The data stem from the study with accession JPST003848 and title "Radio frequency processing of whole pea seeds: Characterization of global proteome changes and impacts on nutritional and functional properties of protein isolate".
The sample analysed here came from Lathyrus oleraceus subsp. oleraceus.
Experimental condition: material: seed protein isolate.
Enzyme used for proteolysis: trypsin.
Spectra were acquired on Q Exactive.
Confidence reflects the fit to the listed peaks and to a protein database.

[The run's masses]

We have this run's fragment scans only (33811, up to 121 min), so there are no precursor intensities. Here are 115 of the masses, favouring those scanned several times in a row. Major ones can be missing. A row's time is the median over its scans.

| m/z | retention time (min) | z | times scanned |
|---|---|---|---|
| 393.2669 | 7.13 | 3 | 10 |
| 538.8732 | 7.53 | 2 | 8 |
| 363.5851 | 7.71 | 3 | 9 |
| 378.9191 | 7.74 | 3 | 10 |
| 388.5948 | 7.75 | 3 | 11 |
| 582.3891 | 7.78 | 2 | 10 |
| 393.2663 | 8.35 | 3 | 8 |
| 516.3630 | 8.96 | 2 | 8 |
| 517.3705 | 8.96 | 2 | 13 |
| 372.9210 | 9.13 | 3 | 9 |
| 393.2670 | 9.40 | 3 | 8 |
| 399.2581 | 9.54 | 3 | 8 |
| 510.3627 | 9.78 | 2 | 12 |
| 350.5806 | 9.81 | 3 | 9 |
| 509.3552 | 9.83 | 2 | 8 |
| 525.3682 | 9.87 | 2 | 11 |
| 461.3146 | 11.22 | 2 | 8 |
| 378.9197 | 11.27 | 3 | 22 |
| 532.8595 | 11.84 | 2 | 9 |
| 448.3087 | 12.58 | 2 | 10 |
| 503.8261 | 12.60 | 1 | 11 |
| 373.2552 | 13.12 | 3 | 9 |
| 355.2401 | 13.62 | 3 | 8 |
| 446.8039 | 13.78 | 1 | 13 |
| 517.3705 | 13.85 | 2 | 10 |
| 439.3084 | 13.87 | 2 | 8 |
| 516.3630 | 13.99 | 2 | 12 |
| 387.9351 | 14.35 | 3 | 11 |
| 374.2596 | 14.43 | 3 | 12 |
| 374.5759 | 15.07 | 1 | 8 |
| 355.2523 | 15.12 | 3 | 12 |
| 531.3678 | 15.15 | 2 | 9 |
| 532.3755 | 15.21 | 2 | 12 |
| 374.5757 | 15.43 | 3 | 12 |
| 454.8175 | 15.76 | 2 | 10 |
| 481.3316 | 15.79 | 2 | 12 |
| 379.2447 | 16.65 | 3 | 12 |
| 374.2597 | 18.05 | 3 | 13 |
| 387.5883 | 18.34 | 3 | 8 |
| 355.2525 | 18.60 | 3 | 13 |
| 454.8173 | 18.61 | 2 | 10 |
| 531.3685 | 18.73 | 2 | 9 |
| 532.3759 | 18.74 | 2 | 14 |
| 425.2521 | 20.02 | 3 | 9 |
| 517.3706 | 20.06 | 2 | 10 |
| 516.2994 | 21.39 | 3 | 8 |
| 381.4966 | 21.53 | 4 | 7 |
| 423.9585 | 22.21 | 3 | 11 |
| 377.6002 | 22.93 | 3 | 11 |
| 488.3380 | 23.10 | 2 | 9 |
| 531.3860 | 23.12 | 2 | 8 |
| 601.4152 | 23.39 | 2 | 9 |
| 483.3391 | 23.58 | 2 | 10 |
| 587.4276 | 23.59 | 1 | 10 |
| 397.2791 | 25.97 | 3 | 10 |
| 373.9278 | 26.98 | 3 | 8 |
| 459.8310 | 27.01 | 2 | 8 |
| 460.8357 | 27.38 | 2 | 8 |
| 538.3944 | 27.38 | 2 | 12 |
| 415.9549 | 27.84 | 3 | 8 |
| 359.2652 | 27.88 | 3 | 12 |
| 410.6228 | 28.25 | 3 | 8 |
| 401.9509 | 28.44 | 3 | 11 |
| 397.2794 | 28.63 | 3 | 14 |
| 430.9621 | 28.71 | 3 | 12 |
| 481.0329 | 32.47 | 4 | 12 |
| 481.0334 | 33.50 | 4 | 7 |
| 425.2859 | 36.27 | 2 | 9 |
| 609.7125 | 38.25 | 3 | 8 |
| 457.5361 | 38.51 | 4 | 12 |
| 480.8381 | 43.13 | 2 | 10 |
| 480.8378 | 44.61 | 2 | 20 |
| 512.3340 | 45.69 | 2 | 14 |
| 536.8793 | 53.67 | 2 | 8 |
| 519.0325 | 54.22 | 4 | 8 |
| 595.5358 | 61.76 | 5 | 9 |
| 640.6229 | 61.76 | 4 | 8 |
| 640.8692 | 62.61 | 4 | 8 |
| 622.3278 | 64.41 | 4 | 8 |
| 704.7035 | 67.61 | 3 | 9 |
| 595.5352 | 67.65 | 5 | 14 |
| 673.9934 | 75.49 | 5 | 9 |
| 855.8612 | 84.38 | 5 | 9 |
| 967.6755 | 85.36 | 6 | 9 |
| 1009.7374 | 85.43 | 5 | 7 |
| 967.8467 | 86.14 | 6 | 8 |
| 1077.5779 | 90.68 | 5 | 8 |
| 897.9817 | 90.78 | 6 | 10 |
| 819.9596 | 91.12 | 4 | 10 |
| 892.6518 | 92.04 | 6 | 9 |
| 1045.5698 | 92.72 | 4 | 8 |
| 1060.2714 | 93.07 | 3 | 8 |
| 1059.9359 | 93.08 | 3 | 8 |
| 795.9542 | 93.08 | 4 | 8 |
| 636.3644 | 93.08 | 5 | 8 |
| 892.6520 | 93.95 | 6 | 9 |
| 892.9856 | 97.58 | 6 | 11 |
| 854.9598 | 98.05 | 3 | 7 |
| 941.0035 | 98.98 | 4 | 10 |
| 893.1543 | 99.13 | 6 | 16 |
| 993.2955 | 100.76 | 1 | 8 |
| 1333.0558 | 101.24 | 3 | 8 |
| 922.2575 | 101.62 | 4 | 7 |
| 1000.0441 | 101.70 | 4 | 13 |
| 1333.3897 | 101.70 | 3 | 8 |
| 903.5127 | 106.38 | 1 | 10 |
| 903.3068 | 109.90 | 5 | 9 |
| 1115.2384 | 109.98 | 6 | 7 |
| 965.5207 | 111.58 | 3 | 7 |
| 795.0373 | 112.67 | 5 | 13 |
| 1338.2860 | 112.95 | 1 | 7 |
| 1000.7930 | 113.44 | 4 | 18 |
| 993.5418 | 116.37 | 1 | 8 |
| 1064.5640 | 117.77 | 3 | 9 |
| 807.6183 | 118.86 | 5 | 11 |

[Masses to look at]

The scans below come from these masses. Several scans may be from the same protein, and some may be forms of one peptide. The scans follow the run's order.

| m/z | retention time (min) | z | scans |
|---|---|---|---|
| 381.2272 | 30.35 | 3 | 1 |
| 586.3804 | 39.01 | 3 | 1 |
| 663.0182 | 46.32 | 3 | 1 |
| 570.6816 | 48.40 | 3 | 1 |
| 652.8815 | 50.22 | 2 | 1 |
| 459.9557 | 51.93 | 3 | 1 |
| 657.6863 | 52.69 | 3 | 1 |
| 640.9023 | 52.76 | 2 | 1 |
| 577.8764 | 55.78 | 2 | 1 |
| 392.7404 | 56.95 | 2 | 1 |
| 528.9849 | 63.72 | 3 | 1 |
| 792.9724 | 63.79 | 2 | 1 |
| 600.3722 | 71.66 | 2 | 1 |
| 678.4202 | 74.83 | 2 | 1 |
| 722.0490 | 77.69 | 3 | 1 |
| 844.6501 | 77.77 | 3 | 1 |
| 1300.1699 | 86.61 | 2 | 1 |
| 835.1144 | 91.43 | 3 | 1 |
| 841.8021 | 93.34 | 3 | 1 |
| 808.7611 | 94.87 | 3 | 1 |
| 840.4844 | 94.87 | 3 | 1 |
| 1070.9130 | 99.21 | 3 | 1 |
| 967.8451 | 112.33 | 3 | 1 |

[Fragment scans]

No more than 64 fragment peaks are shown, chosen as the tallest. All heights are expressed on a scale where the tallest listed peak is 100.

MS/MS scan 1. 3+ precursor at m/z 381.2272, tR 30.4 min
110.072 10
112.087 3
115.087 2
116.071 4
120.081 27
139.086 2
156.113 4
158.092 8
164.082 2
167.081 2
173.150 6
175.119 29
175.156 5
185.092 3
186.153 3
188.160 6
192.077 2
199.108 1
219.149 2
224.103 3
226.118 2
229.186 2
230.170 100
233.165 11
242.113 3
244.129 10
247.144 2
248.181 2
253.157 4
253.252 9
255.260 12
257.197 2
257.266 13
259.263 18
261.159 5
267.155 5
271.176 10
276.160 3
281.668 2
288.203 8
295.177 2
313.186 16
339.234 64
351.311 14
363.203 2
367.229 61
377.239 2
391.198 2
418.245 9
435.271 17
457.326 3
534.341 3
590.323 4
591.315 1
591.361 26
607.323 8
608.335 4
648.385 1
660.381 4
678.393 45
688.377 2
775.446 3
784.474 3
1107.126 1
Best hit: (+229.16)-HPSGVFLR (firm)
Source protein: Albumin-1 B (P62927)
Fragment matches:
230.170 → whole tag
339.234 → a1
367.229 → b1
678.393 → y6
175.119 → y1
120.081 → immonium F
591.361 → y5
435.271 → y3
233.165 → internal FL-CO
110.072 → immonium H
244.129 → internal SGV
271.176 → y2-NH3
418.245 → y3-NH3
158.092 → y1-NH3
288.203 → y2
267.155 → b3-H2O++
261.159 → internal FL
608.335 → b4
590.323 → b4-H2O
660.381 → y6-H2O
534.341 → y4
775.446 → y7
224.103 → internal PSG-H2O
242.113 → internal PSG
112.087 → immonium R-NH3
276.160 → b3++
185.092 → internal PS
167.081 → internal PS-H2O
219.149 → internal VF-CO
226.118 → internal SGV-H2O
391.198 → internal SGVF
247.144 → internal VF

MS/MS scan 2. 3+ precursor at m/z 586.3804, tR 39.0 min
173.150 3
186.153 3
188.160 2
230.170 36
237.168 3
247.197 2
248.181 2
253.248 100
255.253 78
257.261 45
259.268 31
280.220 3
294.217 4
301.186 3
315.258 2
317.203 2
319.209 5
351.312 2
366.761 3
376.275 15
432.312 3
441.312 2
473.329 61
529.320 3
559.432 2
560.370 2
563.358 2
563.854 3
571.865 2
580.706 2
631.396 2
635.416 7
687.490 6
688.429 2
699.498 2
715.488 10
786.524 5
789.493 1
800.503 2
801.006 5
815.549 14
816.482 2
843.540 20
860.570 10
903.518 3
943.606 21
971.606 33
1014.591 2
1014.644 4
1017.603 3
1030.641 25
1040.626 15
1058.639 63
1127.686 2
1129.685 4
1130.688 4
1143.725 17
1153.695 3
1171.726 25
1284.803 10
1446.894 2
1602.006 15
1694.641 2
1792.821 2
Best hit: (+229.16)-K(+229.16)QQQSLLPK(+229.16) (firm)
Source protein: Heat shock 70 kDa protein 14 (KIW84_058227, A0A9D4X5D0)
Fragment matches:
1058.639 → b5
473.329 → y2
230.170 → whole tag
971.606 → b4
1171.726 → b6
1030.641 → a5
943.606 → a4
843.540 → b3
1143.725 → a6
376.275 → y1
1040.626 → b5-H2O
815.549 → a3
715.488 → b2
1284.803 → b7
687.490 → a2
786.524 → y5
294.217 → b1++
1153.695 → b6-H2O
237.168 → y2++
580.706 → p-NH3+++
699.498 → y4
559.432 → a1

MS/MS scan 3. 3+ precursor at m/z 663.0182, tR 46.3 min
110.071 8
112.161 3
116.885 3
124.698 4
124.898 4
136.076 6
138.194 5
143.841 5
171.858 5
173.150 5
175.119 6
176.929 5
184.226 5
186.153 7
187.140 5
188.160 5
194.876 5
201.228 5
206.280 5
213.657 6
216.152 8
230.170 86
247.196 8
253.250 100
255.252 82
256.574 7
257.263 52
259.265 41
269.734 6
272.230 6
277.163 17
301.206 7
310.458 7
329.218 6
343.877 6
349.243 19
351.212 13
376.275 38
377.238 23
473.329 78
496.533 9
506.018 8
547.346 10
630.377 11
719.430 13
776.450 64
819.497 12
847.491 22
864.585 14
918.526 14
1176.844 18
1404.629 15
Best hit: (+229.16)-FIGTAGAASTM(+15.99)M(+15.99)NPK(+229.16) (firm)
Source protein: Heat shock 70 kDa protein 14 (KIW84_058227, A0A9D4X5D0)
Fragment matches:
230.170 → whole tag
473.329 → y2
776.450 → b6
376.275 → y1
377.238 → b1
847.491 → b7
349.243 → a1
918.526 → b8
719.430 → b5
819.497 → a7
630.377 → b4-H2O
547.346 → b3

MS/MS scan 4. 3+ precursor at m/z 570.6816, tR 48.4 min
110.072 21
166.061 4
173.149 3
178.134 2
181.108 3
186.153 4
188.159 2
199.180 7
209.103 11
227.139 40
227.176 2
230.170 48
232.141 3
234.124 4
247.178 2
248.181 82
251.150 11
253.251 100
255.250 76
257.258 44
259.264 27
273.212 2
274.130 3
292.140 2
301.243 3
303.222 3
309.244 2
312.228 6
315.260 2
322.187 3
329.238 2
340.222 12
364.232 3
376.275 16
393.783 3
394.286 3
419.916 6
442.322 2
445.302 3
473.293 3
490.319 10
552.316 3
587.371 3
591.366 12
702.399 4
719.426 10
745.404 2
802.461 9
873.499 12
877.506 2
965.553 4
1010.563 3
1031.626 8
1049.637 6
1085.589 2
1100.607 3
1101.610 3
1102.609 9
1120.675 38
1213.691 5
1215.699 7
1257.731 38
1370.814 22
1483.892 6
Best hit: unassigned

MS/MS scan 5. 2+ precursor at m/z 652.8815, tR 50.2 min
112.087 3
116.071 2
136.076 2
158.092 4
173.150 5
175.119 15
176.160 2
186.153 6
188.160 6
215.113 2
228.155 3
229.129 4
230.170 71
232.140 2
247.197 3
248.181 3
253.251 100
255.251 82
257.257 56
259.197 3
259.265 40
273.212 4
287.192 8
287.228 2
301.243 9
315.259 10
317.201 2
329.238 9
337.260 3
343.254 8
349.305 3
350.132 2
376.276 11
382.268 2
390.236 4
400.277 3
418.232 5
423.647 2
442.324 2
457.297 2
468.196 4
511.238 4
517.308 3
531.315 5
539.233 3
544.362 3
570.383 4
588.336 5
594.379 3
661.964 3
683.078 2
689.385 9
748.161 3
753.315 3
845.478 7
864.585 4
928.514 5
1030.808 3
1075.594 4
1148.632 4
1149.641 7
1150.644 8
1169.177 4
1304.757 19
Best hit: (+229.16)-GMLGTVGTIAR (good)
Source protein: Mitochondrial uncoupling protein 1 (KIW84_034281, A0A9D4Y332)
Fragment matches:
230.170 → whole tag
1304.757 → p
175.119 → y1
689.385 → b5
287.192 → b1
845.478 → b7
588.336 → b4
418.232 → b2
531.315 → b3
928.514 → b8-H2O
390.236 → a2
158.092 → y1-NH3
229.129 → y2-NH3
517.308 → y5
259.197 → a1
112.087 → immonium R-NH3

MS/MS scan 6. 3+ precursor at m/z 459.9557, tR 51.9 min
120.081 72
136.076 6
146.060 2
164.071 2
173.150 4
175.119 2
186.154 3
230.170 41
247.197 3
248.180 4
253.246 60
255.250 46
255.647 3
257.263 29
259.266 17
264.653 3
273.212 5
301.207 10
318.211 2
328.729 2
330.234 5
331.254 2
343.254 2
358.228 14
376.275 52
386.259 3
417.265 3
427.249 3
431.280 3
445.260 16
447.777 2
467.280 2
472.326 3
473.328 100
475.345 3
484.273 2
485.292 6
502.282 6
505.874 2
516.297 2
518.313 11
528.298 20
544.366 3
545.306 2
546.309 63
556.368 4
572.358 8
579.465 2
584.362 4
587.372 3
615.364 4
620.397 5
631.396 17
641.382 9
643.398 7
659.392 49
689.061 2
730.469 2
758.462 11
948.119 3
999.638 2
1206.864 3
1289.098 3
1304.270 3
Best hit: (+229.16)-QSTLVFPK(+229.16) (firm)
Source protein: Heat shock 70 kDa protein 14 (KIW84_058227, A0A9D4X5D0)
Fragment matches:
473.328 → y2
120.081 → immonium F
546.309 → b3
376.275 → y1
659.392 → b4
230.170 → whole tag
528.298 → b3-H2O
631.396 → a4
445.260 → b2
358.228 → b1
758.462 → b5
518.313 → a3
641.382 → b4-H2O
330.234 → a1
620.397 → y3
427.249 → b2-H2O
417.265 → a2
730.469 → a5

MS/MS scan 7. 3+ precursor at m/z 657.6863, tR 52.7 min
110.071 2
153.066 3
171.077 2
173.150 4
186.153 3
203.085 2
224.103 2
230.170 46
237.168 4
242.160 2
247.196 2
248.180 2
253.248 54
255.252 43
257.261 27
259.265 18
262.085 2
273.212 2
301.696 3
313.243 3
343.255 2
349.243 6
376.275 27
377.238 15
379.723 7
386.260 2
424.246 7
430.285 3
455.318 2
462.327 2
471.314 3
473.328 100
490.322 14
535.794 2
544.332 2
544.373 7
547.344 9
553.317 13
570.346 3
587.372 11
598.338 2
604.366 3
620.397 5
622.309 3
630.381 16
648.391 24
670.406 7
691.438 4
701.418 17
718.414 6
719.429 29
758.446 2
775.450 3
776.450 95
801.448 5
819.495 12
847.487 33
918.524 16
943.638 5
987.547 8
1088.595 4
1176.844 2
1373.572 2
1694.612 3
Against scan 3, the neutral mass is about 16.00 Da lighter. The peaks in common include that scan's b1, b3, b5, b6, b7, b8, y1 and y2.
Best hit: (+229.16)-FIGTAGAASTM(+15.99)MNPK(+229.16) (firm)
Source protein: Heat shock 70 kDa protein 14 (KIW84_058227, A0A9D4X5D0)
Fragment matches:
473.328 → y2
776.450 → b6
230.170 → whole tag
847.487 → b7
719.429 → b5
376.275 → y1
648.391 → b4
701.418 → b5-H2O
630.381 → b4-H2O
918.524 → b8
377.238 → b1
490.322 → b2
819.495 → a7
587.372 → y3
547.344 → b3
987.547 → b9-H2O
718.414 → y4
349.243 → a1
801.448 → y5-CH4SO
620.397 → a4
237.168 → y2++
1088.595 → b10-H2O
691.438 → a5
570.346 → y3-NH3
758.446 → b6-H2O
462.327 → a2
455.318 → y2-H2O

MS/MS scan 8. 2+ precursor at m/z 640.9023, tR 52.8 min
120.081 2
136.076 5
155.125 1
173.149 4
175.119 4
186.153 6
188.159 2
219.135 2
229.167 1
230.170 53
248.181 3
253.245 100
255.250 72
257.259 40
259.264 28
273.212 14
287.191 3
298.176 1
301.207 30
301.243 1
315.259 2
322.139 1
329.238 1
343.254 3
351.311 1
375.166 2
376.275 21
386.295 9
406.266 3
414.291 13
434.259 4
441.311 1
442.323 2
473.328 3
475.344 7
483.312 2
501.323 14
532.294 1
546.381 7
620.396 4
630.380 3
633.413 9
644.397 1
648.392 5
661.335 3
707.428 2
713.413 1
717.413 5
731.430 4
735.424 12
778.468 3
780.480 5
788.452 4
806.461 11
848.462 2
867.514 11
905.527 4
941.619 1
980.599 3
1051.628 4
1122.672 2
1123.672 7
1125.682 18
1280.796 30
Best hit: (+229.16)-AISFSAVK(+229.16) (firm)
Source protein: GST C-terminal domain-containing protein (KIW84_073358, A0A9D4ZX85)
Fragment matches:
230.170 → whole tag
1280.796 → p
301.207 → b1
376.275 → y1
501.323 → b3
273.212 → a1
414.291 → b2
735.424 → b5
867.514 → y6
806.461 → b6
386.295 → a2
633.413 → y4
475.344 → y2
546.381 → y3
648.392 → b4
717.413 → b5-H2O
780.480 → y5
905.527 → b7
620.396 → a4
788.452 → b6-H2O
434.259 → y6++
778.468 → a6
980.599 → y7
630.380 → b4-H2O
473.328 → a3
483.312 → b3-H2O
707.428 → a5
120.081 → immonium F
322.139 → internal SFS

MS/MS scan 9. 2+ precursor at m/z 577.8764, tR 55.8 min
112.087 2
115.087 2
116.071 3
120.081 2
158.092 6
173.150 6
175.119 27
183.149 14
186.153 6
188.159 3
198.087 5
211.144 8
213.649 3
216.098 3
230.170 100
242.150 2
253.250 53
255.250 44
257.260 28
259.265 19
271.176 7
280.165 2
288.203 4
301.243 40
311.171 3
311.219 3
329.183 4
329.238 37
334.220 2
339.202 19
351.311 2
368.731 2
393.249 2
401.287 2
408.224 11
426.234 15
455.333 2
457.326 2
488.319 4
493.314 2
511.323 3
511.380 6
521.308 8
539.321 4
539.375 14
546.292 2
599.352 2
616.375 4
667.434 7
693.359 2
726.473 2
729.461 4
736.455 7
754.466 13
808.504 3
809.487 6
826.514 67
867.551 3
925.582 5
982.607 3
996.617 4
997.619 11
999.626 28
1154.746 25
Best hit: (+229.16)-VPIQSIIR (firm)
Source protein: asparagine--tRNA ligase (KIW84_070547, A0A9D4VGH7)
Fragment matches:
230.170 → whole tag
826.514 → y7
301.243 → a1
329.238 → b1
175.119 → y1
1154.746 → p
339.202 → internal PIQ
426.234 → internal PIQS
539.375 → b3
754.466 → b5
667.434 → b4
736.455 → b5-H2O
271.176 → y2-NH3
511.380 → a3
809.487 → y7-NH3
158.092 → y1-NH3
616.375 → y5
729.461 → y6
539.321 → internal PIQSI
288.203 → y2
329.183 → internal IQS
488.319 → y4
311.171 → internal IQS-H2O
808.504 → y7-H2O
867.551 → b6
599.352 → y5-NH3
726.473 → a5
112.087 → immonium R-NH3
401.287 → y3

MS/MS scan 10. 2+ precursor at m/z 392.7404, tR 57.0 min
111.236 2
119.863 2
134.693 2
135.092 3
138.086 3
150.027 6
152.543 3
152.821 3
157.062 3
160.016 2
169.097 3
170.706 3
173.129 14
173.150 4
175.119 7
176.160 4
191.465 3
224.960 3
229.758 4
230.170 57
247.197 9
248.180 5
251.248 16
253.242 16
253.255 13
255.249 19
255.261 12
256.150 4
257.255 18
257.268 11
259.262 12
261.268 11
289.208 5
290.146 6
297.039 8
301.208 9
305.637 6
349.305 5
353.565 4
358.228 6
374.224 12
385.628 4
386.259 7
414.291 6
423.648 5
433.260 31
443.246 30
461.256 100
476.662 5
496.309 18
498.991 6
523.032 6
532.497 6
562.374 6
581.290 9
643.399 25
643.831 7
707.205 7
Best hit: none found

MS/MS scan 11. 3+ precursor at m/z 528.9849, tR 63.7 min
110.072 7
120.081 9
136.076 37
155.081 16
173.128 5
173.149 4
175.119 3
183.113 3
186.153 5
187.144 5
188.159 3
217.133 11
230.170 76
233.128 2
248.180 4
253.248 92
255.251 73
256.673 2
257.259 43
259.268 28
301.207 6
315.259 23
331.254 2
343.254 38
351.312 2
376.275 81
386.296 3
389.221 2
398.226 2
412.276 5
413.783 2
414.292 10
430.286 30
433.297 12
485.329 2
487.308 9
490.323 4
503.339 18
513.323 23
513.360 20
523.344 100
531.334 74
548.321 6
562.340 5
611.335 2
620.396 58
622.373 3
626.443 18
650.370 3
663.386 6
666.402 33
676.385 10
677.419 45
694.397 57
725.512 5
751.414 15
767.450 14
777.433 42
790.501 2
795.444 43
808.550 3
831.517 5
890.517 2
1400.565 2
Best hit: (+229.16)-ISTYTIGPFK(+229.16) (firm)
Source protein: Heat shock 70 kDa protein 14 (KIW84_058227, A0A9D4X5D0)
Fragment matches:
523.344 → y2
376.275 → y1
230.170 → whole tag
531.334 → b3
620.396 → y3
694.397 → b4
677.419 → y4
795.444 → b5
777.433 → b5-H2O
343.254 → b1
136.076 → immonium Y
666.402 → a4
430.286 → b2
513.323 → b3-H2O
315.259 → a1
503.339 → a3
155.081 → internal GP
767.450 → a5
676.385 → b4-H2O
120.081 → immonium F
412.276 → b2-H2O
890.517 → b6-H2O
790.501 → y5

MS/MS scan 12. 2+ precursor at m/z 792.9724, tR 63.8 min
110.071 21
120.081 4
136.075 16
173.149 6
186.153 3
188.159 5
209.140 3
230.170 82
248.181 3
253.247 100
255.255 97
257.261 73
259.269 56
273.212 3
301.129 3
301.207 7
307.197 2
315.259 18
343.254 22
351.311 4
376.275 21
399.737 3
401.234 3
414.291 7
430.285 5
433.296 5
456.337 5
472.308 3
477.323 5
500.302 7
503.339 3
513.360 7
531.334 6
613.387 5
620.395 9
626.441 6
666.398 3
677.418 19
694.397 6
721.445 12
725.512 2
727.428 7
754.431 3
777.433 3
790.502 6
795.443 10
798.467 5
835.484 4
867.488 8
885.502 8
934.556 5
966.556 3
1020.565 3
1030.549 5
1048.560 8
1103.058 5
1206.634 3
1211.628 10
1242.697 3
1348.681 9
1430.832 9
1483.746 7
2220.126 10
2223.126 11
The same neutral mass as scan 11, in a different charge state and at about the same time. Recurring here: that scan's b2, b3, b4, b5, y1, y3, y4 and y5.
Best hit: (+229.16)-ISTYTIGPFK(+229.16) (firm)
Source protein: Heat shock 70 kDa protein 14 (KIW84_058227, A0A9D4X5D0)
Fragment matches:
230.170 → whole tag
343.254 → b1
376.275 → y1
677.418 → y4
315.259 → a1
136.075 → immonium Y
795.443 → b5
620.395 → y3
790.502 → y5
694.397 → b4
531.334 → b3
430.285 → b2
120.081 → immonium F
777.433 → b5-H2O
666.398 → a4
503.339 → a3
1242.697 → y9

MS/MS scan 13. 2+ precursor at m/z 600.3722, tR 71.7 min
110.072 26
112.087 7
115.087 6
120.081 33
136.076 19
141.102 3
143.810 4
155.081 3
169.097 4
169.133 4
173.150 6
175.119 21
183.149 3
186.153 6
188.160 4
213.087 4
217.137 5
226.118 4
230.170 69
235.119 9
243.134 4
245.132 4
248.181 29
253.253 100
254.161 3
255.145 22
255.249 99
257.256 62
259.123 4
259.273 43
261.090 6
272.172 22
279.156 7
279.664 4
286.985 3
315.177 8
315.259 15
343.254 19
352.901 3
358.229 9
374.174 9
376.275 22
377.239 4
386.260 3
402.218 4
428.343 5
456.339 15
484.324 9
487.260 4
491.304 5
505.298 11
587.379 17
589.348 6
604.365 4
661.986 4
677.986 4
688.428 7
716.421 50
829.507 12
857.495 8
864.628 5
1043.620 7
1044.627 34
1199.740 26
Best hit: (+229.16)-LLMELVPR (firm)
Source protein: R3H-associated N-terminal domain-containing protein (KIW84_061706, A0A9D4W366)
Fragment matches:
230.170 → whole tag
716.421 → b4
1199.740 → p
272.172 → y2
255.145 → y2-NH3
175.119 → y1
343.254 → b1
587.379 → b3
456.339 → b2
315.259 → a1
829.507 → b5
374.174 → internal LME
484.324 → y4
857.495 → y7
688.428 → a4
112.087 → immonium R-NH3
428.343 → a2
487.260 → internal LMEL
254.161 → y2-H2O

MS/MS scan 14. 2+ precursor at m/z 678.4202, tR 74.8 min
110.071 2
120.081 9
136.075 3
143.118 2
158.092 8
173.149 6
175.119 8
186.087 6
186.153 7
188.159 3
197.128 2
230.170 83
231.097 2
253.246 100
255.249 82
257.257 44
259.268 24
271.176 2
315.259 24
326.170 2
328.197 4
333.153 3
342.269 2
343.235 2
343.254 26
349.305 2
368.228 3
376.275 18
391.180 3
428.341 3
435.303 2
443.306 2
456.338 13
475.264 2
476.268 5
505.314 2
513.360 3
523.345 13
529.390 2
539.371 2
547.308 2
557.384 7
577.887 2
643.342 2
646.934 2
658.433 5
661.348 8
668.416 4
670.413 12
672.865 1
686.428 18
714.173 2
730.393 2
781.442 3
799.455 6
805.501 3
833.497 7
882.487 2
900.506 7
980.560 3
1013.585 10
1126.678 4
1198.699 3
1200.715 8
Best hit: (+229.16)-ILTEFFK(+229.16) (firm)
Source protein: Heat shock 70 kDa protein 14 (KIW84_058227, A0A9D4X5D0)
Fragment matches:
230.170 → whole tag
343.254 → b1
315.259 → a1
376.275 → y1
686.428 → b4
523.345 → y2
456.338 → b2
670.413 → y3
1013.585 → y6
120.081 → immonium F
900.506 → y5
833.497 → b5
557.384 → b3
799.455 → y4
658.433 → a4
668.416 → b4-H2O
980.560 → b6
428.341 → a2
781.442 → y4-H2O
805.501 → a5
529.390 → a3
882.487 → y5-H2O
539.371 → b3-H2O

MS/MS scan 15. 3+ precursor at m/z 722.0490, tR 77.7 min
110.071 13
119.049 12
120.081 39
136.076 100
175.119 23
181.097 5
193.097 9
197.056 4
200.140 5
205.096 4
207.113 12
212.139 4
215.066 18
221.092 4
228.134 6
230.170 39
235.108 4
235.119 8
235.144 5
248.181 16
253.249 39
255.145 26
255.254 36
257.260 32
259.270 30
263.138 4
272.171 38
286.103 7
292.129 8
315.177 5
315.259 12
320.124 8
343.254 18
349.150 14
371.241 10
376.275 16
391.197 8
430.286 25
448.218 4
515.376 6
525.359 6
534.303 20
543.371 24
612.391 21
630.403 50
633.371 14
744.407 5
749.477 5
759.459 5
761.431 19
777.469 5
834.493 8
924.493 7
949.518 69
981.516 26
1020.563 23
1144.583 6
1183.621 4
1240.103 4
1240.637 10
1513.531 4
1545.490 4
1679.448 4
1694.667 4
Best hit: (+229.16)-ISLSFGDAYGYQVYVPR (firm)
Source protein: Uncharacterized protein (KIW84_058306, A0A9D5ANV8)
Fragment matches:
136.076 → immonium Y
949.518 → b7
630.403 → b4
230.170 → whole tag
120.081 → immonium F
272.171 → y2
981.516 → y8
255.145 → y2-NH3
430.286 → b2
543.371 → b3
175.119 → y1
1020.563 → b8
612.391 → b4-H2O
534.303 → y4
761.431 → y6
343.254 → b1
633.371 → y5
349.150 → internal GYQ
207.113 → internal SF-CO
315.259 → a1
371.241 → y3
1240.637 → b10
193.097 → internal YG-CO
834.493 → b6
292.129 → internal YQ
391.197 → internal YQV
320.124 → internal FGD
924.493 → y7
1144.583 → y9
228.134 → internal QV
515.376 → a3
525.359 → b3-H2O
200.140 → internal QV-CO
777.469 → b5
235.144 → internal VY-CO
749.477 → a5
759.459 → b5-H2O
744.407 → y6-NH3
221.092 → internal YG
235.108 → internal SF
263.138 → internal VY
205.096 → internal FG
448.218 → internal GYQV
1183.621 → b9

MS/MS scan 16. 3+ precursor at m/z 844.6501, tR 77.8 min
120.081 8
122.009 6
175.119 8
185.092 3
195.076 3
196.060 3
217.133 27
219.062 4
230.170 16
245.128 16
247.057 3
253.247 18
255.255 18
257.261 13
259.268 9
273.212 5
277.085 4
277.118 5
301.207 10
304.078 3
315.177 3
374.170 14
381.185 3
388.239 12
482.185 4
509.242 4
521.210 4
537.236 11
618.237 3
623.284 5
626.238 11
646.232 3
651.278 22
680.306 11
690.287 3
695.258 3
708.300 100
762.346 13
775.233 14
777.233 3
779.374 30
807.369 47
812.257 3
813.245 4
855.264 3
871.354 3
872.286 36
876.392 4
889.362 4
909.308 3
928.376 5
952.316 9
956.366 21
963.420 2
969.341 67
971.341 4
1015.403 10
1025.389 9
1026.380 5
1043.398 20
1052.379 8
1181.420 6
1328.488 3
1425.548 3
Best hit: [+229.1629]-ASC[+45.9877]NGVC[+45.9877]SPFEM[+15.9949]PPC[+45.9877]GSSAC[+45.9877]R (fair) or [+229.1629]-ASC[+45.9877]NGVC[+45.9877]SP[+15.9949]FEMPPC[+45.9877]GSSAC[+45.9877]R (speculative)
Localization is not certain.
Source protein: Albumin-1 B (P62927)
Fragment matches, assuming the first:
708.300 → b5
969.341 → y9
807.369 → b6
872.286 → y8
779.374 → a6
217.133 → internal PF-CO
651.278 → b4
956.366 → b7
1043.398 → b8
230.170 → whole tag
245.128 → internal PF
775.233 → y7
374.170 → internal PFE
388.239 → b2
680.306 → a5
626.238 → y6
537.236 → b3
301.207 → b1
1015.403 → a8
952.316 → y9-NH3
1025.389 → b8-H2O
120.081 → immonium F
175.119 → y1
1052.379 → y10-CH4SO
1181.420 → y11-CH4SO
1026.380 → b8-NH3
277.118 → internal FE
928.376 → a7
273.212 → a1
623.284 → a4
509.242 → a3
482.185 → y4
219.062 → internal PC[+45.9877]-CO
277.085 → internal EM[+15.9949]
185.092 → internal SP
855.264 → y8-NH3
304.078 → internal PC[+45.9877]G
690.287 → b5-H2O
247.057 → internal PC[+45.9877]
1425.548 → y13-CH4SO
1328.488 → y12-CH4SO

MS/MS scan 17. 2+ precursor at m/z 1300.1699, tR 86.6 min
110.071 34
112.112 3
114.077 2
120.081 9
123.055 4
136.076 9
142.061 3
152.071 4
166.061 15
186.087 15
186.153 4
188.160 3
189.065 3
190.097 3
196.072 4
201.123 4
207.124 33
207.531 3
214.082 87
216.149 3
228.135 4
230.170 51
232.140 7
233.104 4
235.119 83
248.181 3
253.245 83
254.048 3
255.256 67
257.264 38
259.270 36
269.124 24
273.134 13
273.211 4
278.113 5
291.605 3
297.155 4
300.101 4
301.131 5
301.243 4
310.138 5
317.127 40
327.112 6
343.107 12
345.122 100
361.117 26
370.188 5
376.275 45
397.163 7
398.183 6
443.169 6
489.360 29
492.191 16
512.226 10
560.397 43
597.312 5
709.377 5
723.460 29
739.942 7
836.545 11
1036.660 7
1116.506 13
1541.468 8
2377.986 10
Best hit: no confident match

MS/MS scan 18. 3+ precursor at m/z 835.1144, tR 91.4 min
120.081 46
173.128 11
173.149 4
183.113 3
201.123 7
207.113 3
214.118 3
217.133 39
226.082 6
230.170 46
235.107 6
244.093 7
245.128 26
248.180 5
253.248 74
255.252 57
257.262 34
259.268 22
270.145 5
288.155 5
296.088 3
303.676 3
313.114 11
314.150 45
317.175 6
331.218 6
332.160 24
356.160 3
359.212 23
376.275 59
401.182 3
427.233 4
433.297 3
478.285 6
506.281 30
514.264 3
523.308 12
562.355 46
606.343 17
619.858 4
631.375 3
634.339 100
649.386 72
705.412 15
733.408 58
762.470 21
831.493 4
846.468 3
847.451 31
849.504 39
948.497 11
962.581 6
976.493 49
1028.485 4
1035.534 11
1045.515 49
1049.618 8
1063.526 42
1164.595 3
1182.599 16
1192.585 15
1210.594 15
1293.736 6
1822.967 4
Best hit: (+229.16)-EFQVNESFPFSISLSWK(+229.16) (firm)
Source protein: Heat shock 70 kDa protein 14 (KIW84_058227, A0A9D4X5D0)
Fragment matches:
634.339 → b3
649.386 → y3
376.275 → y1
733.408 → b4
976.493 → b6
1045.515 → b7-H2O
562.355 → y2
230.170 → whole tag
120.081 → immonium F
314.150 → internal SFP-H2O
1063.526 → b7
217.133 → internal FP-CO
849.504 → y5
847.451 → b5
506.281 → b2
245.128 → internal FP
332.160 → internal SFP
359.212 → b1
762.470 → y4
606.343 → a3
1182.599 → a8
1192.585 → b8-H2O
1210.594 → b8
705.412 → a4
948.497 → a6
173.128 → internal SI-CO
1035.534 → a7
1049.618 → y7
201.123 → internal SI
244.093 → internal NE
962.581 → y6
226.082 → internal NE-H2O
235.107 → internal SF
478.285 → a2
331.218 → a1
1293.736 → y9
288.155 → internal SIS
270.145 → internal SIS-H2O
831.493 → y5-H2O
183.113 → internal SI-H2O
631.375 → y3-H2O
214.118 → internal VN
207.113 → internal SF-CO

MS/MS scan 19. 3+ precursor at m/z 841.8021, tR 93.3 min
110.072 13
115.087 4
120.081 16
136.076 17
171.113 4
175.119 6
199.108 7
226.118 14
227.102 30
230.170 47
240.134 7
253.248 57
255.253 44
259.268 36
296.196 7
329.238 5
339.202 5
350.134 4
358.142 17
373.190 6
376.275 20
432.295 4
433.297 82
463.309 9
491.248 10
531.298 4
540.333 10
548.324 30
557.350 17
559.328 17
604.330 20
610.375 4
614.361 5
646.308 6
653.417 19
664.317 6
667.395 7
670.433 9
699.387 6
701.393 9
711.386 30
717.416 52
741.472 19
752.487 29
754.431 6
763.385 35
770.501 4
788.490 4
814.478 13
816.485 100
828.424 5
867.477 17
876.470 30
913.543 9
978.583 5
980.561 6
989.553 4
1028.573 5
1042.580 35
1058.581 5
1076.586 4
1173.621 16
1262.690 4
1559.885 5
Best hit: (+229.16)-EM(+15.99)ASVLLSALYADVISPTQIR with an M+1 precursor (good)
Source protein: Peptide chain release factor 1 (KIW84_041984, A0A9D5AQ11)
Fragment matches:
230.170 → whole tag
763.385 → b5
876.470 → b6
136.076 → immonium Y
814.478 → y7
701.393 → y6
913.543 → y8
646.308 → b4-H2O
699.387 → b5-CH4SO
175.119 → y1
664.317 → b4
614.361 → y5
1058.581 → b8-H2O
1028.573 → y9
989.553 → b7
1076.586 → b8

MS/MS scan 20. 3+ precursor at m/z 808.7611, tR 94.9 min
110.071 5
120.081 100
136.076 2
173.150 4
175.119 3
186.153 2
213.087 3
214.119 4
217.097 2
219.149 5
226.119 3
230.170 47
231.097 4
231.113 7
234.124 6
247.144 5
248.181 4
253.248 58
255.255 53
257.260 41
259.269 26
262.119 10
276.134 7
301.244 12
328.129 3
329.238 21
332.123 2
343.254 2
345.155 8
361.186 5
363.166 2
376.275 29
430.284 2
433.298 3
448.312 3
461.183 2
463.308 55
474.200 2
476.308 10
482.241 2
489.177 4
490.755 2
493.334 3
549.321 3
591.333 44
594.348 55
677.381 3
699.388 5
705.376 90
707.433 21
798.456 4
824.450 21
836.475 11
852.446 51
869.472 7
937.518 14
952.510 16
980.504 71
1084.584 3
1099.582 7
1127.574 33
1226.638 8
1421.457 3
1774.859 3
Best hit: (+229.16)-VFDNFQFVNFTEIMSK(+229.16) (firm)
Source protein: E3 ubiquitin-protein ligase rglg2 (KIW84_012113, A0A9D5GW78)
Fragment matches:
120.081 → immonium F
705.376 → b4
980.504 → b6
463.308 → y2
594.348 → y3
852.446 → b5
230.170 → whole tag
591.333 → b3
1127.574 → b7
376.275 → y1
707.433 → y4
329.238 → b1
824.450 → a5
952.510 → a6
937.518 → y6
301.244 → a1
836.475 → y5
476.308 → b2
262.119 → internal NF
345.155 → internal NFT-H2O
1226.638 → b8
1099.582 → a7
276.134 → internal FQ
234.124 → internal NF-CO
219.149 → internal FV-CO
247.144 → internal FV
361.186 → internal FVN
231.097 → internal TE
214.119 → internal VN
213.087 → internal TE-H2O
1084.584 → y7
677.381 → a4
448.312 → a2
363.166 → internal NFT

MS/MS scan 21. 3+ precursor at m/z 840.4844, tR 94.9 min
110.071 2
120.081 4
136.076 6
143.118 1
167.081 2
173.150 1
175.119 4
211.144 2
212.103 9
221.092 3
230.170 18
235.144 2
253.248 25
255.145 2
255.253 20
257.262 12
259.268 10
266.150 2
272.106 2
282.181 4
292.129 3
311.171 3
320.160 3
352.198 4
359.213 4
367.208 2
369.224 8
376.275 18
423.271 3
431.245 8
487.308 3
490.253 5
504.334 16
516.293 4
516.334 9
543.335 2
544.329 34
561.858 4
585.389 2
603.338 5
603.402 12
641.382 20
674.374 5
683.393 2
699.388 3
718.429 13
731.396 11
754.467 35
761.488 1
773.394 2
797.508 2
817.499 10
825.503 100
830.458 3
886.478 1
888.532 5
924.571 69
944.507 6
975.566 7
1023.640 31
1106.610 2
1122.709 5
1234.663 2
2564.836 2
Best hit: (+229.16)-SNIPLAVVVYGAMSAVDVQK(+229.16) (firm)
Source protein: Heat shock 70 kDa protein 14 (KIW84_058227, A0A9D4X5D0)
Fragment matches:
825.503 → b6
924.571 → b7
754.467 → b5
544.329 → b3
1023.640 → b8
641.382 → b4
230.170 → whole tag
376.275 → y1
504.334 → y2
718.429 → y4
603.402 → y3
817.499 → y5
516.334 → a3
431.245 → b2
975.566 → y7
136.076 → immonium Y
888.532 → y6
1122.709 → b9
282.181 → internal PLA
487.308 → y2-NH3
320.160 → internal VYG
292.129 → internal YGA
221.092 → internal YG
211.144 → internal IP
1106.610 → y8
1234.663 → y10
797.508 → a6
585.389 → y3-H2O

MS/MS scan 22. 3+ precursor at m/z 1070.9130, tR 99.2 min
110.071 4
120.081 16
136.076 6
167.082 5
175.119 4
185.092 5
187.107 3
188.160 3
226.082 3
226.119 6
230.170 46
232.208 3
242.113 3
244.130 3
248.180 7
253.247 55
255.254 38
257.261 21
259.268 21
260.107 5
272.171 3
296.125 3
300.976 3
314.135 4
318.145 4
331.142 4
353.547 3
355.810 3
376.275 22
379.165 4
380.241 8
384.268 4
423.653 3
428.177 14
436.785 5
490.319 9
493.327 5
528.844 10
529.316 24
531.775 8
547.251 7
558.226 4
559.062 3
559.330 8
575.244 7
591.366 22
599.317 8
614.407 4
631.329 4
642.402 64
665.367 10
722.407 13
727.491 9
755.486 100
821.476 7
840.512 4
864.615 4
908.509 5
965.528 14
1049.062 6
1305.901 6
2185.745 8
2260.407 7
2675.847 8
Best hit: (+229.16)-GLELIPSENFTSLSVMQAVGSVMTNK(+229.16) (good)
Source protein: Serine hydroxymethyltransferase (KIW84_022037, A0A9D4YA55)
Fragment matches:
755.486 → b5
642.402 → b4
230.170 → whole tag
529.316 → b3
591.366 → y3
376.275 → y1
120.081 → immonium F
965.528 → y7
428.177 → internal PSEN
722.407 → y4
727.491 → a5
490.319 → y2
821.476 → y5
575.244 → internal PSENF
226.119 → internal VGS-H2O
260.107 → internal MQ
908.509 → y6
185.092 → internal PS
167.082 → internal PS-H2O
614.407 → a4
314.135 → internal PSE
331.142 → internal MQA
244.130 → internal VGS
296.125 → internal PSE-H2O
187.107 → internal SV

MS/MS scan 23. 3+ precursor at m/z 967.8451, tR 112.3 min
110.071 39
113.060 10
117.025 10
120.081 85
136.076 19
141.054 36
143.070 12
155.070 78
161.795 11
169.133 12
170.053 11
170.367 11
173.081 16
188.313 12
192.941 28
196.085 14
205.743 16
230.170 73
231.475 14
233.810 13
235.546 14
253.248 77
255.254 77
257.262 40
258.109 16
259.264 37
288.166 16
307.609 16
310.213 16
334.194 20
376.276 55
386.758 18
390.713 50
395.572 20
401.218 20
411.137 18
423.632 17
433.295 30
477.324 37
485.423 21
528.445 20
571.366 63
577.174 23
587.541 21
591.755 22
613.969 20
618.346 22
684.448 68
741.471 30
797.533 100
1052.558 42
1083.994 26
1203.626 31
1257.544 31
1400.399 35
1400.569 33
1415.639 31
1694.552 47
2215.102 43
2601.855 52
Best hit: [+229.1629]-LLDLLQEC[+45.9877]FSEGLITTNQMTK[+229.1629] (good)
Source protein: Peptide chain release factor 1 (KIW84_041984, A0A9D5AQ11)
Fragment matches:
797.533 → b5
120.081 → immonium F
230.170 → whole tag
684.448 → b4
571.366 → b3
376.276 → y1
1052.558 → y7
477.324 → y2
1203.626 → b8

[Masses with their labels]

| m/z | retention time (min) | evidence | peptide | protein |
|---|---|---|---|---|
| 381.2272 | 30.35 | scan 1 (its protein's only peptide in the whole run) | (+229.16)-HPSGVFLR | Albumin-1 B (P62927) (rests on one peptide) |
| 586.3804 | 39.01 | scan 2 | (+229.16)-K(+229.16)QQQSLLPK(+229.16) | Heat shock 70 kDa protein 14 (A0A9D4X5D0) |
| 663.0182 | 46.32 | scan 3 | (+229.16)-FIGTAGAASTM(+15.99)M(+15.99)NPK(+229.16) | Heat shock 70 kDa protein 14 (A0A9D4X5D0) |
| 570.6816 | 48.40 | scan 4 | no label | - |
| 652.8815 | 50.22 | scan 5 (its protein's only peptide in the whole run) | (+229.16)-GMLGTVGTIAR | Mitochondrial uncoupling protein 1 (A0A9D4Y332) (rests on one peptide) |
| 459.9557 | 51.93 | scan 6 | (+229.16)-QSTLVFPK(+229.16) | Heat shock 70 kDa protein 14 (A0A9D4X5D0) |
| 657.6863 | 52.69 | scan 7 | (+229.16)-FIGTAGAASTM(+15.99)MNPK(+229.16) | Heat shock 70 kDa protein 14 (A0A9D4X5D0) |
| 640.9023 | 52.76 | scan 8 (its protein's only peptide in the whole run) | (+229.16)-AISFSAVK(+229.16) | GST C-terminal domain-containing protein (A0A9D4ZX85) (rests on one peptide) |
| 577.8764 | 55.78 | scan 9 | (+229.16)-VPIQSIIR | asparagine--tRNA ligase (A0A9D4VGH7) |
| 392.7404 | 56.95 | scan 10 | no label | - |
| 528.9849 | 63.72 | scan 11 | (+229.16)-ISTYTIGPFK(+229.16) | Heat shock 70 kDa protein 14 (A0A9D4X5D0) |
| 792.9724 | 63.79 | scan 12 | (+229.16)-ISTYTIGPFK(+229.16) | Heat shock 70 kDa protein 14 (A0A9D4X5D0) |
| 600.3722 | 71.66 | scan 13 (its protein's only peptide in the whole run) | (+229.16)-LLMELVPR | R3H-associated N-terminal domain-containing protein (A0A9D4W366) (rests on one peptide) |
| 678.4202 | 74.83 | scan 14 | (+229.16)-ILTEFFK(+229.16) | Heat shock 70 kDa protein 14 (A0A9D4X5D0) |
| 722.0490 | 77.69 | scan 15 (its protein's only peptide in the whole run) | (+229.16)-ISLSFGDAYGYQVYVPR | Uncharacterized protein (A0A9D5ANV8) (rests on one peptide) |
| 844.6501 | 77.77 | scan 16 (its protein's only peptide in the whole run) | [+229.1629]-ASC[+45.9877]NGVC[+45.9877]SPFEM[+15.9949]PPC[+45.9877]GSSAC[+45.9877]R (site uncertain) | Albumin-1 B (P62927) (rests on one peptide) |
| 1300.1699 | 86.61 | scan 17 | no label | - |
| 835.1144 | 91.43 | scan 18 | (+229.16)-EFQVNESFPFSISLSWK(+229.16) | Heat shock 70 kDa protein 14 (A0A9D4X5D0) |
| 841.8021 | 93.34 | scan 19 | (+229.16)-EM(+15.99)ASVLLSALYADVISPTQIR with an M+1 precursor | Peptide chain release factor 1 (A0A9D5AQ11) |
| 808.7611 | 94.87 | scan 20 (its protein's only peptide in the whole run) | (+229.16)-VFDNFQFVNFTEIMSK(+229.16) | E3 ubiquitin-protein ligase rglg2 (A0A9D5GW78) (rests on one peptide) |
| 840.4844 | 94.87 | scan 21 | (+229.16)-SNIPLAVVVYGAMSAVDVQK(+229.16) | Heat shock 70 kDa protein 14 (A0A9D4X5D0) |
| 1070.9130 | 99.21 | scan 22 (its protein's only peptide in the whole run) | (+229.16)-GLELIPSENFTSLSVMQAVGSVMTNK(+229.16) | Serine hydroxymethyltransferase (A0A9D4YA55) (rests on one peptide) |
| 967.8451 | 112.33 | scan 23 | [+229.1629]-LLDLLQEC[+45.9877]FSEGLITTNQMTK[+229.1629] | Peptide chain release factor 1 (A0A9D5AQ11) |

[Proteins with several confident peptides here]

- Scans 1 and 16: 2 peptides of Albumin-1 B (P62927). These scans cover residues 27-47 and 60-67 of its 130 residues.
- Scans 2, 3, 6, 7, 11, 12, 14, 18 and 21: 7 peptides of Heat shock 70 kDa protein 14 (KIW84_058227, A0A9D4X5D0). These scans cover residues 47-61, 350-356, 388-404, 419-426, 462-471, 585-604 and 754-762 of its 865 residues.
- Scans 19 and 23: 2 peptides of Peptide chain release factor 1 (KIW84_041984, A0A9D5AQ11). These scans cover residues 178-198 and 638-658 of its 705 residues.